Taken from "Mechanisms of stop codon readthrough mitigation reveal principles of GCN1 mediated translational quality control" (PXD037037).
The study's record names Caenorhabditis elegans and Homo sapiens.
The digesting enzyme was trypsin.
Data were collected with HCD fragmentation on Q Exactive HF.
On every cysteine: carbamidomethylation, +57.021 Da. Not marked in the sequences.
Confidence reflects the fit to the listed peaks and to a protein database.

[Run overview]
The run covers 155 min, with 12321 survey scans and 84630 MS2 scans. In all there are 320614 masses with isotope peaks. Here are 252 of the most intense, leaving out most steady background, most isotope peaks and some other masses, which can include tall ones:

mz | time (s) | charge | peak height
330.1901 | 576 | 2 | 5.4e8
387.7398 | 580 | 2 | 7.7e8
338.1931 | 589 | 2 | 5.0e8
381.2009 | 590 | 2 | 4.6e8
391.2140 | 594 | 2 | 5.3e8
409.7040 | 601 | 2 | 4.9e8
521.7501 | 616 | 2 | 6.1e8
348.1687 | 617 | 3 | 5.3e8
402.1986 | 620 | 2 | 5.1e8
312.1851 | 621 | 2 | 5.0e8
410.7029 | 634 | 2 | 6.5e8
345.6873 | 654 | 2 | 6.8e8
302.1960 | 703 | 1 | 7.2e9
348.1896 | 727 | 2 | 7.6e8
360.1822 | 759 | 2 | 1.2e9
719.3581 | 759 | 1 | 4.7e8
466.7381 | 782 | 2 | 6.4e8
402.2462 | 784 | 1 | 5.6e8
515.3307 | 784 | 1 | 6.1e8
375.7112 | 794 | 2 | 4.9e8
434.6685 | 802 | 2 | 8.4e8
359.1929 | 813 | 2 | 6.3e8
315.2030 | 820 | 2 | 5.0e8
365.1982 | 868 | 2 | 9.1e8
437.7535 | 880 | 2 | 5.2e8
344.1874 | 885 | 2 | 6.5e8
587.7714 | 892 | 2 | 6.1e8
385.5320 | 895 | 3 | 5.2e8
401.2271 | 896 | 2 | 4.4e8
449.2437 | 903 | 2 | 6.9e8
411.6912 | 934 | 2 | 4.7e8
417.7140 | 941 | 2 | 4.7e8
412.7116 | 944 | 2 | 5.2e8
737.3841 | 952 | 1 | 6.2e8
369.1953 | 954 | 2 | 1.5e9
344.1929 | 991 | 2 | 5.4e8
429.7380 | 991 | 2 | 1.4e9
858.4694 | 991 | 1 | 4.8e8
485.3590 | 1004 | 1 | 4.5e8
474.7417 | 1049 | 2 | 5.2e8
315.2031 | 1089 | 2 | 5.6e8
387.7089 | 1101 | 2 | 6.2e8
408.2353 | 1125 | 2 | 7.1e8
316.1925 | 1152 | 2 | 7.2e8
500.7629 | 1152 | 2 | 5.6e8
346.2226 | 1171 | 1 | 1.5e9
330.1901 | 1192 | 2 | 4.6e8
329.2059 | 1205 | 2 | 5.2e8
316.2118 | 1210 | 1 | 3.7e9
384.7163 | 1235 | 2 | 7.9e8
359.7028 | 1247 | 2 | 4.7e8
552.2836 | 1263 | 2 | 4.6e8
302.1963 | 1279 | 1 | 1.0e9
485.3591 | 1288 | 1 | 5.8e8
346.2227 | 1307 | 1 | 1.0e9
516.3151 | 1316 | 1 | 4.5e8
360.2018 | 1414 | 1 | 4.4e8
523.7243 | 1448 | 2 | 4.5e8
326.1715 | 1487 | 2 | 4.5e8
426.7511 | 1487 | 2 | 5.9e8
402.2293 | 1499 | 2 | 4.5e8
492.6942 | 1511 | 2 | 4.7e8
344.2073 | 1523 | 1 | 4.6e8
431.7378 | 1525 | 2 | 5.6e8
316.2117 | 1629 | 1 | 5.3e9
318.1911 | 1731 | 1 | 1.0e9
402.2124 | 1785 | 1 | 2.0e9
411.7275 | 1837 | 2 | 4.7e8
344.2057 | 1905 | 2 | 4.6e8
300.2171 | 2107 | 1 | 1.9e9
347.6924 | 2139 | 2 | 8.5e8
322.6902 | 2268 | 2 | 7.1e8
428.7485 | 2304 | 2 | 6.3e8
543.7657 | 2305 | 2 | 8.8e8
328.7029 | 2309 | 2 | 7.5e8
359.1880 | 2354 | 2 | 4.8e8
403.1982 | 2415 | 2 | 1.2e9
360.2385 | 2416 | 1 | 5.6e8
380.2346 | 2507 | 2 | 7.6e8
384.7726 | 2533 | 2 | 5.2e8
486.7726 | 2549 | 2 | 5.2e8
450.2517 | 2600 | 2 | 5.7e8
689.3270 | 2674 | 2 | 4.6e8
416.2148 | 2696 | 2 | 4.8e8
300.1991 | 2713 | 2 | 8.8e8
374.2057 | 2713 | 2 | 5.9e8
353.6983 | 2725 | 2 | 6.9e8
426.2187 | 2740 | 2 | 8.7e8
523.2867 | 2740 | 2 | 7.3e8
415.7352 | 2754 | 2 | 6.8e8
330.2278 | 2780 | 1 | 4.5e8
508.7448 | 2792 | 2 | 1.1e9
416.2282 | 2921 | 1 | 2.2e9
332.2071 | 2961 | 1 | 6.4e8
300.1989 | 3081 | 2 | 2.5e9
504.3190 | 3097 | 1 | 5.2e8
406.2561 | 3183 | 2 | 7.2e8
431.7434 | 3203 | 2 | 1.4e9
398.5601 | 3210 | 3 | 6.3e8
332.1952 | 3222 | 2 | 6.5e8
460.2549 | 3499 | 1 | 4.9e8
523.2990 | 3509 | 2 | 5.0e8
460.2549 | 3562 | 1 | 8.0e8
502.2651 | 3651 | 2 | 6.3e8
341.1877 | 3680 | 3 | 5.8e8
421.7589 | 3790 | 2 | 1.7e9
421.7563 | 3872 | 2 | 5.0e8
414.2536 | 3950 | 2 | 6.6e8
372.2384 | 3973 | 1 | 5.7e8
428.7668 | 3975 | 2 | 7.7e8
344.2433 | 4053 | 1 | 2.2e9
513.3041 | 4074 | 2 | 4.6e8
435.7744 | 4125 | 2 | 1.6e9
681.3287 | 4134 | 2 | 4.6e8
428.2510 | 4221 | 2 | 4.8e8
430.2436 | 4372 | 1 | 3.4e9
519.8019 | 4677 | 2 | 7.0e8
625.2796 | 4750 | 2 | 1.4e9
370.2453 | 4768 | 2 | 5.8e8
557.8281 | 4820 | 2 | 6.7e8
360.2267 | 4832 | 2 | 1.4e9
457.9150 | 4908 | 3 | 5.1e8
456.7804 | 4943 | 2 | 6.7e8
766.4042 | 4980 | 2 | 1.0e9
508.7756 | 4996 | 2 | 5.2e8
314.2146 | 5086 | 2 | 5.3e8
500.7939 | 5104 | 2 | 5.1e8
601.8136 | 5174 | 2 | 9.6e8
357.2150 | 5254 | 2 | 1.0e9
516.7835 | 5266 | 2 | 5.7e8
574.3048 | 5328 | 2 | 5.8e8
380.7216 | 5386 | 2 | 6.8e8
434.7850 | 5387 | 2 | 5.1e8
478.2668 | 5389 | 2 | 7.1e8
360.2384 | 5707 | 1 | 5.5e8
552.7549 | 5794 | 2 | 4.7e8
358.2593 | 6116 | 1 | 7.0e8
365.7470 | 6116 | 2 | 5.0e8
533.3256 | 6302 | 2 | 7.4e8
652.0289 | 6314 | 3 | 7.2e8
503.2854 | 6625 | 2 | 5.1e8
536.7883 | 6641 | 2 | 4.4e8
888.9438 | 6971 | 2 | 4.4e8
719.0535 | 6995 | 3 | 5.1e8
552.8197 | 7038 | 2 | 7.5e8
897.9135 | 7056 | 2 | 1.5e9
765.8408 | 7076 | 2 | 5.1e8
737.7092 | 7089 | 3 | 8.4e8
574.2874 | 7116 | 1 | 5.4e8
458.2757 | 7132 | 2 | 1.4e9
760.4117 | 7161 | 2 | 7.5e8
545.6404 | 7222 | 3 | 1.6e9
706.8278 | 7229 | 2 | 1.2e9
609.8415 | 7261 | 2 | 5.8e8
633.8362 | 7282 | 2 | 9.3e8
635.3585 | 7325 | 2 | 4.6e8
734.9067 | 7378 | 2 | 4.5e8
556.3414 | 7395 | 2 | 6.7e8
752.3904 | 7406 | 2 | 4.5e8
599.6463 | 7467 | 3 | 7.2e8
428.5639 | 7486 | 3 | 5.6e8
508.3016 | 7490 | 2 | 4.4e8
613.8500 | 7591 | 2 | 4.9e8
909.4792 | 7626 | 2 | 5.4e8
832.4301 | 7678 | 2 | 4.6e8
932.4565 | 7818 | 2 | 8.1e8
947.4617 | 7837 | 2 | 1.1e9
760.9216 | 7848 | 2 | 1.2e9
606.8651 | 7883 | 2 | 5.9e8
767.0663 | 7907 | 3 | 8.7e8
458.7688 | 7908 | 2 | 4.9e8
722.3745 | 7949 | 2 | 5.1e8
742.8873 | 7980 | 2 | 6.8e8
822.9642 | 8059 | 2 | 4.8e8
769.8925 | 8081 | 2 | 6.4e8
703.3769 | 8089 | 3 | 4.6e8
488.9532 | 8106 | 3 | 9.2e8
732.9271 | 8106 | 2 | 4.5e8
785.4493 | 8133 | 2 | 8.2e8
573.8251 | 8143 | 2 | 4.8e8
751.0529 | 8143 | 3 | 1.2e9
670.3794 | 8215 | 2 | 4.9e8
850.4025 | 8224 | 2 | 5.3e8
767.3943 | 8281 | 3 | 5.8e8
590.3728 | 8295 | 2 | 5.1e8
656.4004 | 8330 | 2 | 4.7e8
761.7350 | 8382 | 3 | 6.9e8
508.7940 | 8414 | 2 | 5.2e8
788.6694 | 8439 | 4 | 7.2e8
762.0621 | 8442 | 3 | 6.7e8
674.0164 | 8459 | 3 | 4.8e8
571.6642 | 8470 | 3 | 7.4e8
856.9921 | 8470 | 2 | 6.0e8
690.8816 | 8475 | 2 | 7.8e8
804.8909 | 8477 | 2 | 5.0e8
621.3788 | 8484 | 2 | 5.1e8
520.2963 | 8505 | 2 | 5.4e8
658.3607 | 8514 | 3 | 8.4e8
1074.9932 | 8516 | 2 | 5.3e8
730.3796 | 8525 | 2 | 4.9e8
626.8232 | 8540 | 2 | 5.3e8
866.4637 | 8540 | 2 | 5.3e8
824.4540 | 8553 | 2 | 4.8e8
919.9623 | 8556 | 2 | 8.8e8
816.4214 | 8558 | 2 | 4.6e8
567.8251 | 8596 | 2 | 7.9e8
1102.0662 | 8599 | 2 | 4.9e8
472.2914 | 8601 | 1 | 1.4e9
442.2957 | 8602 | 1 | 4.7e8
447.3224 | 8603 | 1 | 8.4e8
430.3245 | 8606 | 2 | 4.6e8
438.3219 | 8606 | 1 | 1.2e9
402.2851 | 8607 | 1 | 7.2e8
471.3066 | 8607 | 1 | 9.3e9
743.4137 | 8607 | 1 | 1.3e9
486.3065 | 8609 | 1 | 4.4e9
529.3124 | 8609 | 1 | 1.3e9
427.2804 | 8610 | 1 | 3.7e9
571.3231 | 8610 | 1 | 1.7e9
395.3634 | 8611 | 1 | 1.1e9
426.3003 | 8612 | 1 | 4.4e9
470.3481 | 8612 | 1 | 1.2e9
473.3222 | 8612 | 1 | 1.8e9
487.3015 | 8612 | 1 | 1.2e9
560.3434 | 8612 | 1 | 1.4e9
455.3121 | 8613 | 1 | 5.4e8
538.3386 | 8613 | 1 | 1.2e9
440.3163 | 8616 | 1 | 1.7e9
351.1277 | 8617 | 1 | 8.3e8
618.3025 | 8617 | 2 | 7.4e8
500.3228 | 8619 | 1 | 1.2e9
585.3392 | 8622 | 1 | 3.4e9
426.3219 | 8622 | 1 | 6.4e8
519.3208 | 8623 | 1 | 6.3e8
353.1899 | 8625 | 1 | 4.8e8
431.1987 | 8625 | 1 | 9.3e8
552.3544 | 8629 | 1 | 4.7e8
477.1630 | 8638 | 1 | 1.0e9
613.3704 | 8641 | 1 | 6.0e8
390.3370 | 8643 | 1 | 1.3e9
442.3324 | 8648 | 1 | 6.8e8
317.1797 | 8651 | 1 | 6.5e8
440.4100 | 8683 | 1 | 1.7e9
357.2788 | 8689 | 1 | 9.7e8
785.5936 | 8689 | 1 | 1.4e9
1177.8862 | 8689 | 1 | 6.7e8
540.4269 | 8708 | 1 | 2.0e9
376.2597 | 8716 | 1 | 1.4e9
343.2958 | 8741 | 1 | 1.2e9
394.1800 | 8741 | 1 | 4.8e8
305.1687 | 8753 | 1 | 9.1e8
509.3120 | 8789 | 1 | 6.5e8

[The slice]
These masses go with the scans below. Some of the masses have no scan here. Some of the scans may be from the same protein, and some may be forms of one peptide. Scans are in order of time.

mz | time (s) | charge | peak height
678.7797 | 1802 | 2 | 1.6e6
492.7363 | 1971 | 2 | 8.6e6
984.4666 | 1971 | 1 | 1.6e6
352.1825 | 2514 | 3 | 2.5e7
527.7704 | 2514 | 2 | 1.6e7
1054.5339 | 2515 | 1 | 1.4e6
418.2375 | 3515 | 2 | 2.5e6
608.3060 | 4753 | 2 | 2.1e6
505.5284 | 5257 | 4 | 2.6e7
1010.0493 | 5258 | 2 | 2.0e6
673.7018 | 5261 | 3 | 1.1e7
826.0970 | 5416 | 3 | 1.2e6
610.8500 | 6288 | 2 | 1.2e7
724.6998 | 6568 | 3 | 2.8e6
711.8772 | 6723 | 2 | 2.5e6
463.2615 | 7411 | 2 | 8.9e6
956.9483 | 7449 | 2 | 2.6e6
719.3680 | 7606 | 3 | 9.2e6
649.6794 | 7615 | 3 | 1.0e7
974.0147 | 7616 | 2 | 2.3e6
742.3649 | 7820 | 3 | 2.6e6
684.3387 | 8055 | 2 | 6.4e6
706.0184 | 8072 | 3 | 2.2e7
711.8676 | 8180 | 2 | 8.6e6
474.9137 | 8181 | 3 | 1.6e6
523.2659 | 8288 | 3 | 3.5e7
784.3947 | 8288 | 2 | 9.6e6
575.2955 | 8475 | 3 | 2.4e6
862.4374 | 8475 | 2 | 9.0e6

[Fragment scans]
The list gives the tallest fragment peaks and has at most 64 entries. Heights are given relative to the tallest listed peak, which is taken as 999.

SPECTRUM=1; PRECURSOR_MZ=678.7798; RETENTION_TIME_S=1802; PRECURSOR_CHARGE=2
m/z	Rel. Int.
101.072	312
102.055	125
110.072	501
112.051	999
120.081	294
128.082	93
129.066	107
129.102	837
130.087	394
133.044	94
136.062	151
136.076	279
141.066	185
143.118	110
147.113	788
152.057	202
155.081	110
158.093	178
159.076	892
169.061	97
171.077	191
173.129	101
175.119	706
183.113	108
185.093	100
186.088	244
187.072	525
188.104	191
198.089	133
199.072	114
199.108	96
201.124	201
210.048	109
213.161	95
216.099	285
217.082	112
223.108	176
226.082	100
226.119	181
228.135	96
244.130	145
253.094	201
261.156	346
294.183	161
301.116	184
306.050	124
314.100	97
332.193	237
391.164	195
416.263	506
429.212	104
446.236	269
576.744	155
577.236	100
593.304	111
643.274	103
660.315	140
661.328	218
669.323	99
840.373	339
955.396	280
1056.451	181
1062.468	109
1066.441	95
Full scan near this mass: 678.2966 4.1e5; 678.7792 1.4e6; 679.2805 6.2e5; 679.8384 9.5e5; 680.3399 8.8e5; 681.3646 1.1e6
Peak annotations:
immonium F: 120.081
y1-18: 129.102
y1-17: 130.087
immonium C(cam): 133.044
y1: 147.113
a2: 159.076
b2-18: 169.061
b2: 187.072
y2-17: 244.130
y2: 261.156
b3: 301.116
y3: 332.193
y4-17: 429.212
y4: 446.236
y10-18^2: 576.744
y10-17^2: 577.236
y5: 593.304
y7: 840.373
y8: 955.396
y9: 1056.451
Candidates:
- DANTDCSFNANK, very strong, 99%
Protein: VWFA domain-containing protein (CELE_H02F09.3, O76602)

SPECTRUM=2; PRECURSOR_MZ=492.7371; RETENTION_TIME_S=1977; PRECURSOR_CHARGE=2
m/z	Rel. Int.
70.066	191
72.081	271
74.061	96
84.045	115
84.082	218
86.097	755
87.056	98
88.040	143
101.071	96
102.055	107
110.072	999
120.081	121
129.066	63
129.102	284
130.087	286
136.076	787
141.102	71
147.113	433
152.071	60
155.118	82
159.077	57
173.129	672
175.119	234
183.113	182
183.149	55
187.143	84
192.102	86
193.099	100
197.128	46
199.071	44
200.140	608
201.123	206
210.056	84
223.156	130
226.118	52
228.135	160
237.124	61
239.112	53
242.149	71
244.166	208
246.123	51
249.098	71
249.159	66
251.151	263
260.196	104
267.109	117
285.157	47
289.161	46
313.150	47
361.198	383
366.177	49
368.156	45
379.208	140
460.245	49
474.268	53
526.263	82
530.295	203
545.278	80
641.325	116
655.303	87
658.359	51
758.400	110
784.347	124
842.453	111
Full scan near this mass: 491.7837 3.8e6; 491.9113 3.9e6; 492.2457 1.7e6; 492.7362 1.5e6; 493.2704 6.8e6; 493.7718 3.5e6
Peak annotations:
immonium T: 74.061
immonium E-18: 84.045
immonium L/I: 86.097
immonium E: 102.055
immonium Y: 136.076
a2: 173.129
y1: 175.119
b2-18: 183.113
b2: 201.123
y4: 526.263
y5: 655.303
y6: 784.347
Candidates:
- SLEETYSR, very strong, 98%
Protein: Serine/threonine-protein kinase plk-1 (plk-1, P34331) (or a close relative)

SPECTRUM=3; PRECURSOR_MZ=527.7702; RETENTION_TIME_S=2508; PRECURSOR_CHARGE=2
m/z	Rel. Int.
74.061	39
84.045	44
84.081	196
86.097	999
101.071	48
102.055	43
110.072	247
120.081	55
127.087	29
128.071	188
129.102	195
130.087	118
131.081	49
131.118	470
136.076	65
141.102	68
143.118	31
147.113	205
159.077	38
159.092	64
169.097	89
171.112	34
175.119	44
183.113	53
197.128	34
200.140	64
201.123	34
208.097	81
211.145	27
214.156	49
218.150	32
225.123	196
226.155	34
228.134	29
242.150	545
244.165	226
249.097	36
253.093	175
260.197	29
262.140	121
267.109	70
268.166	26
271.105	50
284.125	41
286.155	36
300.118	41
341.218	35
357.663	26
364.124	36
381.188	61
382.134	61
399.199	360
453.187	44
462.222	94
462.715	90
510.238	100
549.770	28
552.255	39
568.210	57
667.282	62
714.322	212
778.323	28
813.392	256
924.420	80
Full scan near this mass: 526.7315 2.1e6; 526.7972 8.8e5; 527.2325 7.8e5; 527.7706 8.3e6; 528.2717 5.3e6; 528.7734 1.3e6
Peak annotations:
immonium E-18: 84.045
immonium K-17: 84.081
immonium L/I: 86.097
immonium Q: 101.071
immonium E: 102.055
immonium H: 110.072
y1-18: 129.102
y1-17: 130.087
y1: 147.113
immonium W: 159.092
internal-QV-28: 200.140
a2: 214.156
b2-17: 225.123
internal-QV: 228.134
b2: 242.150
internal-EH-18: 249.097
internal-HD: 253.093
y2: 262.140
internal-EH: 267.109
internal-VW: 286.155
b3: 341.218
y5^2: 357.663
internal-EHD-18: 364.124
y3-18: 381.188
internal-EHD: 382.134
y3: 399.199
internal-WEH: 453.187
y7-18^2: 462.222
y7-17^2: 462.715
internal-VWEH: 552.255
y5: 714.322
y6: 813.392
y7-17: 924.420
Candidates:
- LQVWEHDK, very strong, 98%
Protein: TransThyretin-Related family domain (CELE_F17E9.4, O61522)

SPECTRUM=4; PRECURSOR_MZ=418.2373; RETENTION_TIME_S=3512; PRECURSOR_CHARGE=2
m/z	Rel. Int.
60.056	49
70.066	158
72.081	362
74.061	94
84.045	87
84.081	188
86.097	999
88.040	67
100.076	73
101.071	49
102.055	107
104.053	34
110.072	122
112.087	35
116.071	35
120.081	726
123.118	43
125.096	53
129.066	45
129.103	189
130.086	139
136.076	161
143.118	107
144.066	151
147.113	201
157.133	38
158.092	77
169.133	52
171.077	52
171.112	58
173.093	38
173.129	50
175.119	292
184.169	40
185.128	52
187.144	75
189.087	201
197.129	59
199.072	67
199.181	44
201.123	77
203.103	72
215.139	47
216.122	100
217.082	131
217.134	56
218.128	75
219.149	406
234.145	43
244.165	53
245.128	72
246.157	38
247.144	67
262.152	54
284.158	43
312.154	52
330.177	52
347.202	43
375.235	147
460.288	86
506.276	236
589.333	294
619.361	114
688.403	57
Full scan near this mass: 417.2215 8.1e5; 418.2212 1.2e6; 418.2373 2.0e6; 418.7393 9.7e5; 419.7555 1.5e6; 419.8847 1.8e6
Peak annotations:
immonium V: 72.081
immonium T: 74.061
immonium E-18: 84.045
immonium L/I: 86.097
immonium E: 102.055
immonium R-17: 112.087
immonium F: 120.081
y1-17: 158.092
internal-TA: 173.093
y1: 175.119
internal-IT-28: 187.144
internal-IT-18: 197.129
internal-IT: 215.139
a2: 219.149
y2: 246.157
b2: 247.144
y3-17: 330.177
y3: 347.202
y4: 460.288
y5: 589.333
y6: 688.403
Candidates:
- FVEITAR, very strong, 99%
Protein: GTP-binding protein Rheb homolog 1 (rheb-1, P34443)

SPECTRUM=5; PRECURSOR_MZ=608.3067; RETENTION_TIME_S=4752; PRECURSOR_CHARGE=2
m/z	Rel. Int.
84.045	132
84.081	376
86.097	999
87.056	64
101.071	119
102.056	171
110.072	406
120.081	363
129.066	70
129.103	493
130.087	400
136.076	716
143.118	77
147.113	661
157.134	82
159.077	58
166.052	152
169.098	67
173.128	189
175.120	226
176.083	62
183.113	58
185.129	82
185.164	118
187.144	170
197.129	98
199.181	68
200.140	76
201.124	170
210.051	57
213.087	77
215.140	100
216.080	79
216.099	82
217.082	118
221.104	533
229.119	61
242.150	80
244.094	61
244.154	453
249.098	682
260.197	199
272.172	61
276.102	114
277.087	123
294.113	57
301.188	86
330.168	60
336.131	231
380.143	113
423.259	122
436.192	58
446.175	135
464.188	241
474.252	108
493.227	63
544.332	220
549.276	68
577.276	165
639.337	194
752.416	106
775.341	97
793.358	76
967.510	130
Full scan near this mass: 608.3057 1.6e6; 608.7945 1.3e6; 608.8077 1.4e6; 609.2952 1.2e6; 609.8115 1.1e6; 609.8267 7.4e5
Peak annotations:
a1: 84.045
immonium K-17: 84.081
immonium L/I: 86.097
immonium Q: 101.071
immonium E: 102.056
immonium H: 110.072
y1-18: 129.103
y1-17: 130.087
immonium Y: 136.076
y1: 147.113
internal-IS-28: 173.128
internal-IS-18: 183.113
internal-IS: 201.124
internal-SQ: 216.099
internal-SE: 217.082
a2: 221.104
internal-QI: 242.150
b2: 249.098
y2: 260.197
internal-ISE: 330.168
b3: 336.131
internal-SEY: 380.143
y3: 423.259
a4: 436.192
b4-18: 446.175
b4: 464.188
internal-ISEY: 493.227
a5: 549.276
b5: 577.276
y5: 639.337
y6: 752.416
b7-18: 775.341
y8: 967.510
Candidates:
- [Gln->pyro-Glu]-QHSQISEYLK, very strong, 99%
Protein: Probable mannose-6-phosphate isomerase (ZK632.4, P34650)

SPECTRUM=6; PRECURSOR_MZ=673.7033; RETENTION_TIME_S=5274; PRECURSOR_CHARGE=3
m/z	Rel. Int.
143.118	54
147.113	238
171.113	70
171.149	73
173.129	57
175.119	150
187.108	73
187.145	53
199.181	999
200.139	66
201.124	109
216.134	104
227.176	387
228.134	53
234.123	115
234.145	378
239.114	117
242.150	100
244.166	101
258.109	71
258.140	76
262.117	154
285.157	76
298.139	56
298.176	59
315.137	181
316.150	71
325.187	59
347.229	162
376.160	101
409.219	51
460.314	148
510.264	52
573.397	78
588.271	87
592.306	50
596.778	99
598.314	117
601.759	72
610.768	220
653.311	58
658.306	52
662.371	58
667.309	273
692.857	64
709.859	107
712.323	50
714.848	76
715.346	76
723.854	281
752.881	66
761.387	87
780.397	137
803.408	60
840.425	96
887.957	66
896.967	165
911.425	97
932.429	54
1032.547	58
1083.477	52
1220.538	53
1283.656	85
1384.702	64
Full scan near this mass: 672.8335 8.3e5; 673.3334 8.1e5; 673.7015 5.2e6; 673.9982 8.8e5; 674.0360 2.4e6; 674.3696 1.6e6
Peak annotations:
internal-LG-28: 143.118
y1: 147.113
internal-LG: 171.113
internal-IS-28: 173.129
a2: 199.181
internal-IS: 201.124
y2-18: 216.134
b2: 227.176
y2: 234.145
internal-TH: 239.114
internal-EQ: 258.109
y3: 347.229
internal-LGTH: 409.219
y4: 460.314
y5: 573.397
y16^3: 598.314
y12^2: 692.857
b13-18^2: 714.848
b13-17^2: 715.346
b13^2: 723.854
y13-17^2: 752.881
y13^2: 761.387
b14^2: 780.397
y15^2: 840.425
y16-18^2: 887.957
y16^2: 896.967
y11: 1283.656
y12: 1384.702
Candidates:
- LILGTHTSDEQNHLLISK, very strong, 99%
Protein: Probable histone-binding protein lin-53 (lin-53, P90916)

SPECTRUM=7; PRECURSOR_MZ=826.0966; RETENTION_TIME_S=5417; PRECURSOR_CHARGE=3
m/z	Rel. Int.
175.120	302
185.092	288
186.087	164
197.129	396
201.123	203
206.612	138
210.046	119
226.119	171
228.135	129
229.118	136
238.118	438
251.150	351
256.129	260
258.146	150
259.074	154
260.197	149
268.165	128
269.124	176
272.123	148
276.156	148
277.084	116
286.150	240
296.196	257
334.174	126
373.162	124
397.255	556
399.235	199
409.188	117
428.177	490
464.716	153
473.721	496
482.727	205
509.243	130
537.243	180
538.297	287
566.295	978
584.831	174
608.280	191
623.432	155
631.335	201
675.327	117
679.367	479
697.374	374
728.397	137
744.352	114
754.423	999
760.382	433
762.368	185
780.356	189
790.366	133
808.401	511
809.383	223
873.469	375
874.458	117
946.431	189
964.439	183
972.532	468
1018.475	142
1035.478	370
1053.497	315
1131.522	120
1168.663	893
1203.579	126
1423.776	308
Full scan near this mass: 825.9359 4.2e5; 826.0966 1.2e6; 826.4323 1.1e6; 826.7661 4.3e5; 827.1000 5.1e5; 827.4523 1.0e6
Peak annotations:
internal-APS-18: 238.118
internal-APS: 256.129
y2-18: 258.146
internal-APV: 268.165
b5^2: 269.124
b3: 272.123
y2: 276.156
internal-PVV: 296.196
b4: 409.188
b10-18^2: 482.727
a5: 509.243
b5: 537.243
y10^2: 584.831
b6: 608.280
y5: 631.335
b16-17^2: 744.352
y6: 760.382
b8: 780.356
y7: 873.469
b10-18: 964.439
y8: 972.532
b11-18: 1035.478
b11: 1053.497
y10: 1168.663
y13: 1423.776
Candidates:
- EAAHQAATTTAPSAPVVIEQQVEK, very strong, 99%
Protein: CXXC-type zinc finger protein 1 (cfp-1, Q9XUE7)

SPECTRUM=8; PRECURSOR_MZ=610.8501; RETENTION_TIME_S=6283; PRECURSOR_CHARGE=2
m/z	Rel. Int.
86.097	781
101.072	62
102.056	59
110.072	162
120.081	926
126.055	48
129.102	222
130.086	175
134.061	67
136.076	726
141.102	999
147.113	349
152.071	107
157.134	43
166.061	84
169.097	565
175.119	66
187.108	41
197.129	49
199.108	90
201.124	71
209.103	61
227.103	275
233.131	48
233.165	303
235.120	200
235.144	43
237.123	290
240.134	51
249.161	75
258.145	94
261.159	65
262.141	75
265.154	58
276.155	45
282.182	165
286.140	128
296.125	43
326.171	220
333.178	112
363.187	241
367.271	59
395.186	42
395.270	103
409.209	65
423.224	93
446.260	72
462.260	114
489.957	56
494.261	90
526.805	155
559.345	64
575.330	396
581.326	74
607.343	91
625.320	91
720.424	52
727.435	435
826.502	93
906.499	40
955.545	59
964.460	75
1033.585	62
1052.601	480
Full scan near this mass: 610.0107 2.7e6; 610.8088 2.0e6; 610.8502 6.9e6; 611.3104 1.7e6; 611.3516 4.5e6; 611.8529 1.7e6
Peak annotations:
immonium L/I: 86.097
immonium E: 102.056
y1-18: 129.102
y1-17: 130.086
a2: 141.102
y1: 147.113
b2: 169.097
internal-VP: 197.129
internal-PE-28: 199.108
internal-PE: 227.103
y2: 262.141
internal-PAL: 282.182
internal-PEV: 326.171
y3: 333.178
internal-PPEV: 423.224
y4: 446.260
b5: 494.261
y10^2: 526.805
y5: 559.345
y11^2: 575.330
internal-PALIAD: 581.326
internal-PEVPAL: 607.343
y7: 727.435
y8: 826.502
y9: 955.545
y10: 1052.601
Candidates:
- APPEVPALIADK, very strong, 99%
Protein: Serine/threonine-protein kinase plk-1 (plk-1, P34331)

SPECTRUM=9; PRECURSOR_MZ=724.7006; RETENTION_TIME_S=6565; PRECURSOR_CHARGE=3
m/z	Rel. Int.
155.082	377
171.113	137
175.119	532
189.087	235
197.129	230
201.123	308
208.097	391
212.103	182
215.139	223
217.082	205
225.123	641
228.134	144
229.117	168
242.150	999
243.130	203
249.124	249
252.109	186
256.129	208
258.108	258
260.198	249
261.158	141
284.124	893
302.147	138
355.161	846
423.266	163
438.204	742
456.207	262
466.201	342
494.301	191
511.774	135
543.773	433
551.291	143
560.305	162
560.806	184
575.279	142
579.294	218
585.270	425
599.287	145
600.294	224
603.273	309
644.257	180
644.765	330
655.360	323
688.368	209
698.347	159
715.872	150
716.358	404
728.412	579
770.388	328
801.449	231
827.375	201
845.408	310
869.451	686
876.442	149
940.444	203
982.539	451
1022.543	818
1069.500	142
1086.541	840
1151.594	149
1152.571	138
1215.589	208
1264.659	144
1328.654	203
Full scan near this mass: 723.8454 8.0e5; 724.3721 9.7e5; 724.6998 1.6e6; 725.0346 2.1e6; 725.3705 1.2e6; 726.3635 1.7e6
Peak annotations:
b2-17: 225.123
b2: 242.150
internal-GEA: 258.108
y2: 260.198
internal-PGE: 284.124
internal-PGEA: 355.161
y3: 423.266
internal-PGEAT: 456.207
y4: 494.301
y9-64^2: 511.774
y9^2: 543.773
y10-18^2: 599.287
y6: 728.412
y9-64: 1022.543
b10: 1086.541
y10-64: 1151.594
y10: 1215.589
y11: 1328.654
Candidates:
- LQPGEATFLEPNM[Oxidation]PHAYLK, strong, 90%
Protein: Probable mannose-6-phosphate isomerase (ZK632.4, P34650)

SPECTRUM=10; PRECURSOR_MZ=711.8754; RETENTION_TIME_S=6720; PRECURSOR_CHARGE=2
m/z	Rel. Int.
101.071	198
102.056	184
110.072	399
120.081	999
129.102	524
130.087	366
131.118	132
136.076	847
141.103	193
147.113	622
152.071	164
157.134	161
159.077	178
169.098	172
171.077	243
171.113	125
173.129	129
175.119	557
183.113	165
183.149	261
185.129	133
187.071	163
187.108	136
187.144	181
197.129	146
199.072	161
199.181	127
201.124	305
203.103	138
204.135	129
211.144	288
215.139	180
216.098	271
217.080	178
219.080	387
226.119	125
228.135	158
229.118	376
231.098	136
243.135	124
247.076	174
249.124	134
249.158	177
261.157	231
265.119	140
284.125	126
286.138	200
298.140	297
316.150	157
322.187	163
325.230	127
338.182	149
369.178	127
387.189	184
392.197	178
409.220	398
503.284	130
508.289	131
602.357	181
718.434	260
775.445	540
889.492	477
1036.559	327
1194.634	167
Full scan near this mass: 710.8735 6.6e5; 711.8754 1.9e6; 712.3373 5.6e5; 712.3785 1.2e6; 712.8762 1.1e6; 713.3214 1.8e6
Peak annotations:
immonium F: 120.081
immonium Y: 136.076
y1: 175.119
a2: 201.124
b2: 229.118
b3: 286.138
y2: 338.182
b4-18: 369.178
b4: 387.189
y3-17: 392.197
y3: 409.220
y4: 508.289
y6: 718.434
y7: 775.445
y8: 889.492
y9: 1036.559
y11: 1194.634
Candidates:
- IDGTFNGPLVAYR, very strong, 99%
Protein: DeHydrogenases, Short chain (CELE_F20G2.2, Q93545)

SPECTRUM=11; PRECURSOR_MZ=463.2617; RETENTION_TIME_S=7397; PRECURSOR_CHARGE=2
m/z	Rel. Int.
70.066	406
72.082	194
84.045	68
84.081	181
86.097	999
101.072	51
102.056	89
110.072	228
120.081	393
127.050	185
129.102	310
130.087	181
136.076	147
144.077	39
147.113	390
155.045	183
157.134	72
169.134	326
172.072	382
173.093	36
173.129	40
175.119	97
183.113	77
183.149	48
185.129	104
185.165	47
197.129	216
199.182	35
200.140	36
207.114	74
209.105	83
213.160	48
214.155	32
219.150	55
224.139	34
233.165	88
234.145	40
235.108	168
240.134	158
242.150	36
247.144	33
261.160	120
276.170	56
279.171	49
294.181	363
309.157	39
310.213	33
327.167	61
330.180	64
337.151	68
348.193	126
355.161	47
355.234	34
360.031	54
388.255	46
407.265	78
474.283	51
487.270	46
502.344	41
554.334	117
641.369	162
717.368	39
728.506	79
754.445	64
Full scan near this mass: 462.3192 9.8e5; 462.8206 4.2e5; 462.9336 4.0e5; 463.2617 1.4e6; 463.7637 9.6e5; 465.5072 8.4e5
Peak annotations:
immonium K-17: 84.081
immonium L/I: 86.097
immonium F: 120.081
y1-18: 129.102
y1-17: 130.087
a2: 144.077
y1: 147.113
b2-17: 155.045
b2: 172.072
internal-SF-28: 207.114
internal-FL-28: 233.165
internal-SF: 235.108
internal-FL: 261.160
y2-18: 276.170
y2: 294.181
internal-LSF-18: 330.180
internal-LSF: 348.193
b4-17: 355.161
y3: 407.265
y4: 554.334
y5: 641.369
y6: 754.445
Candidates:
- GNLSFLFK, very strong, 99%
Protein: Probable mannose-6-phosphate isomerase (ZK632.4, P34650)

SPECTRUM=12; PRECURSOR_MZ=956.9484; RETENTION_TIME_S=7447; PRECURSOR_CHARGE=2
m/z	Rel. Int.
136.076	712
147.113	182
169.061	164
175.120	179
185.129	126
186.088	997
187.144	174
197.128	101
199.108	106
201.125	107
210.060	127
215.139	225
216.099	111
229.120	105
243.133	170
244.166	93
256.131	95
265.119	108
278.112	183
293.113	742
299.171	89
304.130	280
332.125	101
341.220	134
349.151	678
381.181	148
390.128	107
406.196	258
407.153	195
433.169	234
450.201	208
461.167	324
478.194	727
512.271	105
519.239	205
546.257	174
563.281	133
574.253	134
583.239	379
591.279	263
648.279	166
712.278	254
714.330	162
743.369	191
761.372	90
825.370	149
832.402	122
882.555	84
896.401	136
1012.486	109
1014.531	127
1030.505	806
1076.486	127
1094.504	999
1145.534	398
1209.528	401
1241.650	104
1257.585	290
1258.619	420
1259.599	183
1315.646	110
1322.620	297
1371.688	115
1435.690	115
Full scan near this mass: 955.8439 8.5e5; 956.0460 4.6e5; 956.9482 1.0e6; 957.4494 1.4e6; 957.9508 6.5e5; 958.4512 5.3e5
Peak annotations:
immonium Y: 136.076
y1: 147.113
b2-17: 169.061
internal-AL: 185.129
b2: 186.088
internal-PT: 199.108
internal-LD-28: 201.125
internal-EI-28: 215.139
internal-LD: 229.120
internal-EI: 243.133
internal-YE-28: 265.119
internal-NY: 278.112
internal-YE: 293.113
b3-17: 332.125
b3: 349.151
y3: 381.181
internal-YEI: 406.196
a4: 450.201
b4-17: 461.167
b4: 478.194
internal-PTALE: 512.271
y5-64: 519.239
a5: 563.281
b5-17: 574.253
y5: 583.239
b5: 591.279
y6: 712.278
y7-64: 761.372
y7: 825.370
y8-64: 832.402
y8: 896.401
y10-64: 1030.505
y10-18: 1076.486
y10: 1094.504
y11-64: 1145.534
y11: 1209.528
y12-64: 1258.619
y12: 1322.620
y13: 1435.690
Candidates:
- ANYEILDPTALESDM[Oxidation]SK, very strong, 99%
Protein: RBR-type E3 ubiquitin transferase (ari-1.4, Q9NA31)

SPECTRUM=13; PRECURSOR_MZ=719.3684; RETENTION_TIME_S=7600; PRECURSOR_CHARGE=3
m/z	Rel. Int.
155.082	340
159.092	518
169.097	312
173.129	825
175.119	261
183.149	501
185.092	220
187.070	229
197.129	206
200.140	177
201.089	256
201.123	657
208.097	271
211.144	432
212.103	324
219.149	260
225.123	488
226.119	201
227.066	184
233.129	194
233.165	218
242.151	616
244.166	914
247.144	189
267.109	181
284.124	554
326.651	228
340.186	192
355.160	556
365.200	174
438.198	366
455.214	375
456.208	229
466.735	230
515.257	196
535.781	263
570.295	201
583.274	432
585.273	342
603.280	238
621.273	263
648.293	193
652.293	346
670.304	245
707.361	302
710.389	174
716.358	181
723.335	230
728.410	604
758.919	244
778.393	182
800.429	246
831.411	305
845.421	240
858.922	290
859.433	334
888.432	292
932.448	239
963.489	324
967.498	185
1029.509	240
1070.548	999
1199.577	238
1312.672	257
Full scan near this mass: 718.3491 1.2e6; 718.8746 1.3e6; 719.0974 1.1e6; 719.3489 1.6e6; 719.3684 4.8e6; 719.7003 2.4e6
Relative to scan 9, the neutral mass is about 16.00 Da lighter. Shared peaks include that scan's b2 and y6. Shifted by that mass, divided by the ion's charge: that scan's y9^2 to 535.781, y10 to 1199.577, y11 to 1312.672.
Peak annotations:
b2-17: 225.123
b2: 242.151
y9^2: 535.781
y6: 728.410
y9: 1070.548
y10: 1199.577
y11: 1312.672
Candidates:
- LQPGEATFLEPNMPHAYLK, strong, 90%
Protein: Probable mannose-6-phosphate isomerase (ZK632.4, P34650)

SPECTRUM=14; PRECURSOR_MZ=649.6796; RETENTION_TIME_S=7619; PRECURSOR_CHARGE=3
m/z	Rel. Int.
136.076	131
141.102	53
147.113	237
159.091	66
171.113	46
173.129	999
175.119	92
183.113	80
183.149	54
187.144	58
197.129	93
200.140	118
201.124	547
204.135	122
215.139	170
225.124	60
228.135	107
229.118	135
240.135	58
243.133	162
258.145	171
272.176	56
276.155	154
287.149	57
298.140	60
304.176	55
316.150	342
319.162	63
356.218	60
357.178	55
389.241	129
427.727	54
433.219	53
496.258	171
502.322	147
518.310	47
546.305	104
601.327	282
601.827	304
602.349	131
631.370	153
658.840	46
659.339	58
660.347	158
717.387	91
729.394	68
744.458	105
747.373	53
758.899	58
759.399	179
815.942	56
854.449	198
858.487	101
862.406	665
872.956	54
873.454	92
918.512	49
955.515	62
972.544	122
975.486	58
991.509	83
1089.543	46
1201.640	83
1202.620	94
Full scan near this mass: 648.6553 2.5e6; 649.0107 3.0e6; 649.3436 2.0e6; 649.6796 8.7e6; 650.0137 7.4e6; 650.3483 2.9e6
Peak annotations:
y1: 147.113
y2-18: 258.145
y2: 276.155
b2-17: 287.149
internal-SDL-18: 298.140
b2: 304.176
internal-SDL: 316.150
internal-LEL: 356.218
internal-ELN: 357.178
y3: 389.241
b3: 433.219
y4: 502.322
a4: 518.310
b4: 546.305
y5: 631.370
b11^2: 658.840
b11^2 M+1: 659.339
b5: 660.347
y6: 744.458
b6: 747.373
y7: 858.487
b7: 862.406
y8-17: 955.515
y8: 972.544
b8: 975.486
b9: 1089.543
Candidates:
- FRELNSDLNNLELLEK, very strong, 99%
Protein: Histidine--tRNA ligase (hars-1, P34183)

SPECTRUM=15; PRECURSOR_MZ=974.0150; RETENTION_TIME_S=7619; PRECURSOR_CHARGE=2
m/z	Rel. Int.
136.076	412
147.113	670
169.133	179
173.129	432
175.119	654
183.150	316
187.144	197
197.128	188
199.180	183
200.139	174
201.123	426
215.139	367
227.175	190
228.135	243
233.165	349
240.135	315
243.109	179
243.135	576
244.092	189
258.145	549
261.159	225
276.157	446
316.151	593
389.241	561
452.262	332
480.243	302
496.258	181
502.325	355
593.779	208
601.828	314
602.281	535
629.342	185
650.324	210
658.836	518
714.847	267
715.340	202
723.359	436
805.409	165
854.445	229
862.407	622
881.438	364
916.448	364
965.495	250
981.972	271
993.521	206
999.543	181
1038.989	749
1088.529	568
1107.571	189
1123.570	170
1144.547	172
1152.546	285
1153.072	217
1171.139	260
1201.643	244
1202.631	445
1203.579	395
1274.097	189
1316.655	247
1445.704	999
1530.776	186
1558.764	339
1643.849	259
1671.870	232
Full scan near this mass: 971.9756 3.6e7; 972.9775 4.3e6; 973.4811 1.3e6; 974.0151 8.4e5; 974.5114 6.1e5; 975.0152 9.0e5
The same neutral mass as scan 14, at another charge and at about the same time. Shared peaks include scan 14's b7, b11^2, y1, y2, y3 and y4.
Peak annotations:
y1: 147.113
y2-18: 258.145
y2: 276.157
internal-SDL: 316.151
y3: 389.241
y4: 502.325
b10-17^2: 593.779
b11-17^2: 650.324
b11^2: 658.836
b12-17^2: 714.847
b12^2: 723.359
b7: 862.407
precursor-17^2: 965.495
b10: 1203.579
b11: 1316.655
b12: 1445.704
y14: 1643.849
b14: 1671.870
Candidates:
- FRELNSDLNNLELLEK, very strong, 99%
Protein: Histidine--tRNA ligase (hars-1, P34183)

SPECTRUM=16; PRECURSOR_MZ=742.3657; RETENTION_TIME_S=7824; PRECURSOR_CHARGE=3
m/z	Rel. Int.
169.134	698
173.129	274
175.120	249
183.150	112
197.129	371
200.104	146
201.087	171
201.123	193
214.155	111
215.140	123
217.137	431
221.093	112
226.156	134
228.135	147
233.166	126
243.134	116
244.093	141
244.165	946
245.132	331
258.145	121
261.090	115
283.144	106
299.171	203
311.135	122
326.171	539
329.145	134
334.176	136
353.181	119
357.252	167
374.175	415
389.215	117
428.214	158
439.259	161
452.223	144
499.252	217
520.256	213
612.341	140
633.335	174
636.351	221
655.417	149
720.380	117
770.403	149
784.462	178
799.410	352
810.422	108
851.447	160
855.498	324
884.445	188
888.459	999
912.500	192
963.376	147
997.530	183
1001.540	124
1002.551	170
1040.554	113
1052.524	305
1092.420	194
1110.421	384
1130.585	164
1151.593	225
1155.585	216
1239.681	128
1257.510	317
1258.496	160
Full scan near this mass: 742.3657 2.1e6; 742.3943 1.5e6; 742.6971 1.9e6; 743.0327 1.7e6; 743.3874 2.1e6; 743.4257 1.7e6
Peak annotations:
y2-18: 226.156
y2: 244.165
a2: 283.144
internal-AQV: 299.171
b2: 311.135
internal-EAQ: 329.145
y3: 357.252
internal-EAQV: 428.214
y6: 655.417
y7: 784.462
y8: 855.498
y16-18^2: 884.445
b8-18: 963.376
b9-18: 1092.420
b10: 1257.510
Candidates:
- FYEHSDTTEFLAEAQVIPK, strong, 90%
Protein: RBR-type E3 ubiquitin transferase (ari-1.4, Q9NA31)
Looks chimeric with: YGIVNQDYIMLR [z=2] - y1 175.120, b2 221.093, b3 334.176, y6 810.422, y8 1052.524, y9 1151.593

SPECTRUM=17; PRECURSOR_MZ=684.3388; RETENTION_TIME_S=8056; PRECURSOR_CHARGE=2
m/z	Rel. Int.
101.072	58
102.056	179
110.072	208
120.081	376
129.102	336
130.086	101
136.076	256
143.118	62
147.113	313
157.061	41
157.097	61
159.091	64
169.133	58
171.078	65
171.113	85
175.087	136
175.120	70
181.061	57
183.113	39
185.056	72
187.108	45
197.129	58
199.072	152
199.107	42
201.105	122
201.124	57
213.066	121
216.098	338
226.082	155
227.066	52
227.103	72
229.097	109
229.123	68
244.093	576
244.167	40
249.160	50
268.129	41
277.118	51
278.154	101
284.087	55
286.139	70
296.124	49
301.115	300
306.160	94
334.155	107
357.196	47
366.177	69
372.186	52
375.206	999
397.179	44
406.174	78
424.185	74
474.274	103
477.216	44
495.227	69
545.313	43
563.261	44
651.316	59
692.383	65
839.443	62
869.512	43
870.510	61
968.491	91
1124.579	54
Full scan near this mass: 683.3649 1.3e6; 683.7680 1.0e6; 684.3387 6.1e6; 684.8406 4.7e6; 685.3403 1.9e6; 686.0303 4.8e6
Peak annotations:
immonium E: 102.056
immonium F: 120.081
y1-18: 129.102
y1-17: 130.086
internal-AV-28: 143.118
y1: 147.113
internal-GV: 157.097
internal-VP-28: 169.133
internal-AV: 171.113
internal-VP: 197.129
a2: 216.098
b2-18: 226.082
b2-17: 227.066
b2: 244.093
internal-EGV-18: 268.129
internal-EF: 277.118
y2: 278.154
b3-17: 284.087
internal-EGV: 286.139
b3: 301.115
y3-18: 357.196
y3: 375.206
internal-EFF-18: 406.174
internal-EFF: 424.185
y4: 474.274
internal-EFFA: 495.227
y5: 545.313
y6: 692.383
y7: 839.443
y8: 968.491
y10: 1124.579
Candidates:
- NEGVEFFAVPMK, very strong, 99%
Protein: Phosphatidylglycerophosphatase and protein-tyrosine phosphatase 1 (CELE_F28C6.8, I2HA91)

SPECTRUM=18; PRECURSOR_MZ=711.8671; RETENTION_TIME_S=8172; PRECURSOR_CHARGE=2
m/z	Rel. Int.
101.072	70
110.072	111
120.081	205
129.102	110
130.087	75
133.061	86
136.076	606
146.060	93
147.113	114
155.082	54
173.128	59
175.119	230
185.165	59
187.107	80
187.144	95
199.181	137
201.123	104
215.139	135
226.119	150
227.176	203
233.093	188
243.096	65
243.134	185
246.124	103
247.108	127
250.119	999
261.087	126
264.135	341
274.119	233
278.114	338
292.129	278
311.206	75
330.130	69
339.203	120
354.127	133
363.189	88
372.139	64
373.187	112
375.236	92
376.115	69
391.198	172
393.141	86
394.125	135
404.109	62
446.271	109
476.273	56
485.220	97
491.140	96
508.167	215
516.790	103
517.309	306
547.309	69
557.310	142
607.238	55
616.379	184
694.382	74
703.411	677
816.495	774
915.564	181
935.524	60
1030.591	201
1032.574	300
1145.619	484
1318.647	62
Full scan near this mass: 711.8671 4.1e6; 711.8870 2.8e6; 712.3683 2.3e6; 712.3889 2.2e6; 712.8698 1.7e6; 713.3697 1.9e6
Peak annotations:
immonium Y: 136.076
internal-LS-28: 173.128
y1: 175.119
internal-SV: 187.107
internal-LS: 201.123
a2: 250.119
b2-17: 261.087
b2: 278.114
internal-DDV: 330.130
y3: 375.236
b3-17: 376.115
b3: 393.141
internal-YDD: 394.125
y4: 446.271
b4-17: 491.140
b4: 508.167
y5: 517.309
b5: 607.238
y6: 616.379
y7: 703.411
y8: 816.495
y9: 915.564
y10: 1030.591
y11: 1145.619
Candidates:
- NYDDVLSVAASIR, very strong, 99%
Protein: Purine nucleoside phosphorylase (pnp-1, U4PSA1)
Looks chimeric with: QYVPGAIFAITDK [z=2] - y1 147.113, b2 292.129, y3 363.189, b3 391.198, y4 476.273, y5 547.309, y6 694.382, y9 935.524, y10 1032.574

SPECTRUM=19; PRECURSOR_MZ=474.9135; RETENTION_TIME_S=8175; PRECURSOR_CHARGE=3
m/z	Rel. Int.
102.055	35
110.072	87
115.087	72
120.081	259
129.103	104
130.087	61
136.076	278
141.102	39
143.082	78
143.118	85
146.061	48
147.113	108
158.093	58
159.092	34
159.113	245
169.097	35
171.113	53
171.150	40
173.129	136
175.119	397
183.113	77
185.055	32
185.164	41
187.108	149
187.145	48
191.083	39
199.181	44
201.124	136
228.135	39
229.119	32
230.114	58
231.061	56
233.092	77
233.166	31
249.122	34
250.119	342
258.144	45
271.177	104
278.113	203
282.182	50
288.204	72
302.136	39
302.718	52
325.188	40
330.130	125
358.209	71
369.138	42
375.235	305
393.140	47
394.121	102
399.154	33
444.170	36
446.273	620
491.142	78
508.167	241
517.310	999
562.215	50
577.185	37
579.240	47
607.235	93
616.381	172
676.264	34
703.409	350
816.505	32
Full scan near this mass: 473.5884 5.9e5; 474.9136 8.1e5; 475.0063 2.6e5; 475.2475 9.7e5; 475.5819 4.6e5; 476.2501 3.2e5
Same neutral mass as scan 18, at another charge and at about the same time. Shared peaks include scan 18's b4, b5, y1, y3, y4, y5, y6 and y7.
Peak annotations:
internal-AA-28: 115.087
immonium Y: 136.076
internal-AA: 143.082
internal-VA-28: 143.118
y1-17: 158.093
internal-SV-28: 159.113
internal-SV-18: 169.097
internal-VA: 171.113
internal-LS-28: 173.129
y1: 175.119
internal-LS-18: 183.113
internal-SV: 187.108
internal-LS: 201.124
internal-AAS: 230.114
internal-DD: 231.061
a2: 250.119
internal-SVA: 258.144
y2-17: 271.177
b2: 278.113
y2: 288.204
internal-DDV: 330.130
y3-17: 358.209
y3: 375.235
b3: 393.140
y4: 446.273
b4-17: 491.142
b4: 508.167
y5: 517.310
a5: 579.240
b5: 607.235
y6: 616.381
y7: 703.409
Candidates:
- NYDDVLSVAASIR, very strong, 99%
Protein: Purine nucleoside phosphorylase (pnp-1, U4PSA1)

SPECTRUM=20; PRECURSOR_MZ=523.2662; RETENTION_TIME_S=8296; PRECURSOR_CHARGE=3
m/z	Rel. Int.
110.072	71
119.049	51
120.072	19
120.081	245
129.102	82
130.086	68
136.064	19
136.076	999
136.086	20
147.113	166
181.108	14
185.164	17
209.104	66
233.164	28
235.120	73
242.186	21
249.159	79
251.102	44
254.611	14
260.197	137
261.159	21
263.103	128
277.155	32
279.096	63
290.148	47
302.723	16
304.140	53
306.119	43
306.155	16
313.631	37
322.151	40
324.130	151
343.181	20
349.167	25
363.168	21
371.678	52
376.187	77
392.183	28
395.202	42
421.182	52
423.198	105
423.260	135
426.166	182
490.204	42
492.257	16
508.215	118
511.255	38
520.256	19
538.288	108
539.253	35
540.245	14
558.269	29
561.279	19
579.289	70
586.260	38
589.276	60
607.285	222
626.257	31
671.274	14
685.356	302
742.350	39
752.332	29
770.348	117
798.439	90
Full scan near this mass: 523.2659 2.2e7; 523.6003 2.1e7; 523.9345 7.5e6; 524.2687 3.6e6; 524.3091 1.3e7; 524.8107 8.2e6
Peak annotations:
immonium H: 110.072
immonium F: 120.081
y1-18: 129.102
y1-17: 130.086
immonium Y: 136.076
y1: 147.113
internal-HA-28: 181.108
internal-HA: 209.104
internal-IF-28: 233.164
internal-PH: 235.120
y2-18: 242.186
internal-YI-28: 249.159
internal-DY-28: 251.102
b5^2: 254.611
y2: 260.197
internal-IF: 261.159
internal-FD: 263.103
internal-YI: 277.155
internal-DY: 279.096
internal-PHA: 306.155
b3: 322.151
internal-HAD: 324.130
y5^2: 343.181
internal-IFD: 376.187
internal-DYL: 392.183
internal-PHAD: 421.182
internal-HADV: 423.198
y3: 423.260
internal-FDY: 426.166
b5-18: 490.204
b5: 508.215
internal-PHADV: 520.256
y4: 538.288
internal-YIFD: 539.253
a6: 579.289
b6-18: 589.276
b6: 607.285
y5: 685.356
a7: 742.350
b7-18: 752.332
b7: 770.348
y6: 798.439
Candidates:
- SPHADVYIFDYLK, very strong, 99%
Protein: Probable histone-binding protein lin-53 (lin-53, P90916)

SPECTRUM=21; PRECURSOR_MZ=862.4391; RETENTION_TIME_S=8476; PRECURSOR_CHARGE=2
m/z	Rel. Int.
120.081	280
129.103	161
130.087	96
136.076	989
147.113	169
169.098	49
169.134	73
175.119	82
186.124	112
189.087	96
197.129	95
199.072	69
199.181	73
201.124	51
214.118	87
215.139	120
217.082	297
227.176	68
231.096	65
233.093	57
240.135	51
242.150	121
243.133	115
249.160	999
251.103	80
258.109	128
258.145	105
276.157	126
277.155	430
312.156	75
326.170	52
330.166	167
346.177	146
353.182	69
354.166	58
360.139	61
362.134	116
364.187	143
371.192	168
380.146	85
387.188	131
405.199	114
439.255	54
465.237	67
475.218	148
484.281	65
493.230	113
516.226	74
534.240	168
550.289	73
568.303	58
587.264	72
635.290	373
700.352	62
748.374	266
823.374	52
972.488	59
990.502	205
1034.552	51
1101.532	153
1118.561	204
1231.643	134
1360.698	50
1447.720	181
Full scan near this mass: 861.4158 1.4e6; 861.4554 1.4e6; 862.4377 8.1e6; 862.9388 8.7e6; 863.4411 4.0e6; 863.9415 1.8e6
Peak annotations:
y1-18: 129.103
y1-17: 130.087
immonium Y: 136.076
y1: 147.113
internal-SE-28: 189.087
internal-LT-18: 197.129
internal-SE-18: 199.072
internal-LL-28: 199.181
internal-LT: 215.139
internal-SE: 217.082
internal-LL: 227.176
internal-YS-18: 233.093
internal-IQ: 242.150
internal-EI: 243.133
a2: 249.160
internal-YS: 251.103
internal-QE: 258.109
y2-18: 258.145
y2: 276.157
b2: 277.155
internal-SEI-18: 312.156
internal-SEI: 330.166
b3-18: 346.177
internal-EIQ-18: 353.182
internal-TEE: 360.139
internal-YSE-18: 362.134
b3: 364.187
internal-EIQ: 371.192
internal-YSE: 380.146
y3-18: 387.188
y3: 405.199
a4: 465.237
b4-18: 475.218
b4: 493.230
y4-18: 516.226
y4: 534.240
y5: 635.290
y6: 748.374
y8-18: 972.488
y8: 990.502
y9-17: 1101.532
y9: 1118.561
y10: 1231.643
y11: 1360.698
y12: 1447.720
Candidates:
- LYSEIQELLTEEEK, very strong, 99%
Protein: Probable mannose-6-phosphate isomerase (ZK632.4, P34650)

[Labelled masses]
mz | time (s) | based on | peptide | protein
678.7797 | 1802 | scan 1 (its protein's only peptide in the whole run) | DANTDCSFNANK | VWFA domain-containing protein (O76602) (rests on one peptide)
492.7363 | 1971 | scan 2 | SLEETYSR | plk-1 (or a close relative)
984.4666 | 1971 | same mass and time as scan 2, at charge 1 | SLEETYSR | plk-1 (or a close relative)
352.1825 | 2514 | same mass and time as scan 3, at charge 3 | LQVWEHDK | TransThyretin-Related family domain (O61522)
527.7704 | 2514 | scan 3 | LQVWEHDK | TransThyretin-Related family domain (O61522)
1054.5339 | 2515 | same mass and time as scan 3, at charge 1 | LQVWEHDK | TransThyretin-Related family domain (O61522)
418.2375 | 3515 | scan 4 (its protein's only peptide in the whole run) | FVEITAR | rheb-1 (rests on one peptide)
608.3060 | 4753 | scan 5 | [Gln->pyro-Glu]-QHSQISEYLK | ZK632.4
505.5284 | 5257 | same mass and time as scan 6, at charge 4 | LILGTHTSDEQNHLLISK | lin-53
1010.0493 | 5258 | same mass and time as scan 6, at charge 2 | LILGTHTSDEQNHLLISK | lin-53
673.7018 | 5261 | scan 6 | LILGTHTSDEQNHLLISK | lin-53
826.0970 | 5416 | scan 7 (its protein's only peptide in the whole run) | EAAHQAATTTAPSAPVVIEQQVEK | cfp-1 (rests on one peptide)
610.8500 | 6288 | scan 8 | APPEVPALIADK | plk-1
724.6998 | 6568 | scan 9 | LQPGEATFLEPNM[Oxidation]PHAYLK | ZK632.4
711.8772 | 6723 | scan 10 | IDGTFNGPLVAYR | DeHydrogenases, Short chain (Q93545)
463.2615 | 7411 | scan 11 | GNLSFLFK | ZK632.4
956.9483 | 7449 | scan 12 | ANYEILDPTALESDM[Oxidation]SK | ari-1.4
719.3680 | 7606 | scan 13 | LQPGEATFLEPNMPHAYLK | ZK632.4
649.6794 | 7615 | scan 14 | FRELNSDLNNLELLEK | hars-1
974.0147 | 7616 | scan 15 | FRELNSDLNNLELLEK | hars-1
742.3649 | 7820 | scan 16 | FYEHSDTTEFLAEAQVIPK | ari-1.4
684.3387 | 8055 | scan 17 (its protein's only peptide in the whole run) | NEGVEFFAVPMK | Phosphatidylglycerophosphatase and protein-tyrosine phosphatase 1 (I2HA91) (rests on one peptide)
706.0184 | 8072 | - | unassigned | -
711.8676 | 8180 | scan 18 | NYDDVLSVAASIR | pnp-1
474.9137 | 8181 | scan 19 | NYDDVLSVAASIR | pnp-1
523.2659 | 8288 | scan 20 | SPHADVYIFDYLK | lin-53
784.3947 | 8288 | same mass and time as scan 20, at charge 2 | SPHADVYIFDYLK | lin-53
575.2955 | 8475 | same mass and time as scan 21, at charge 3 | LYSEIQELLTEEEK | ZK632.4
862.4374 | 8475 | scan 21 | LYSEIQELLTEEEK | ZK632.4

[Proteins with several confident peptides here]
- Scans 2 and 8: 2 peptides of Serine/threonine-protein kinase plk-1 (plk-1, P34331). These scans cover residues 21-32 and 239-246 of its 648 residues. 1 of the peptides could also come from a close relative.
- Scans 5, 9, 11, 13 and 21: 4 peptides of Probable mannose-6-phosphate isomerase (ZK632.4, P34650). These scans cover residues 81-88, 142-165 and 245-263 of its 416 residues.
- Scans 6 and 20: 2 peptides of Probable histone-binding protein lin-53 (lin-53, P90916). These scans cover residues 62-79 and 140-152 of its 417 residues.
- Scans 12 and 16: 2 peptides of RBR-type E3 ubiquitin transferase (ari-1.4, Q9NA31). These scans cover residues 36-52 and 86-104 of its 485 residues.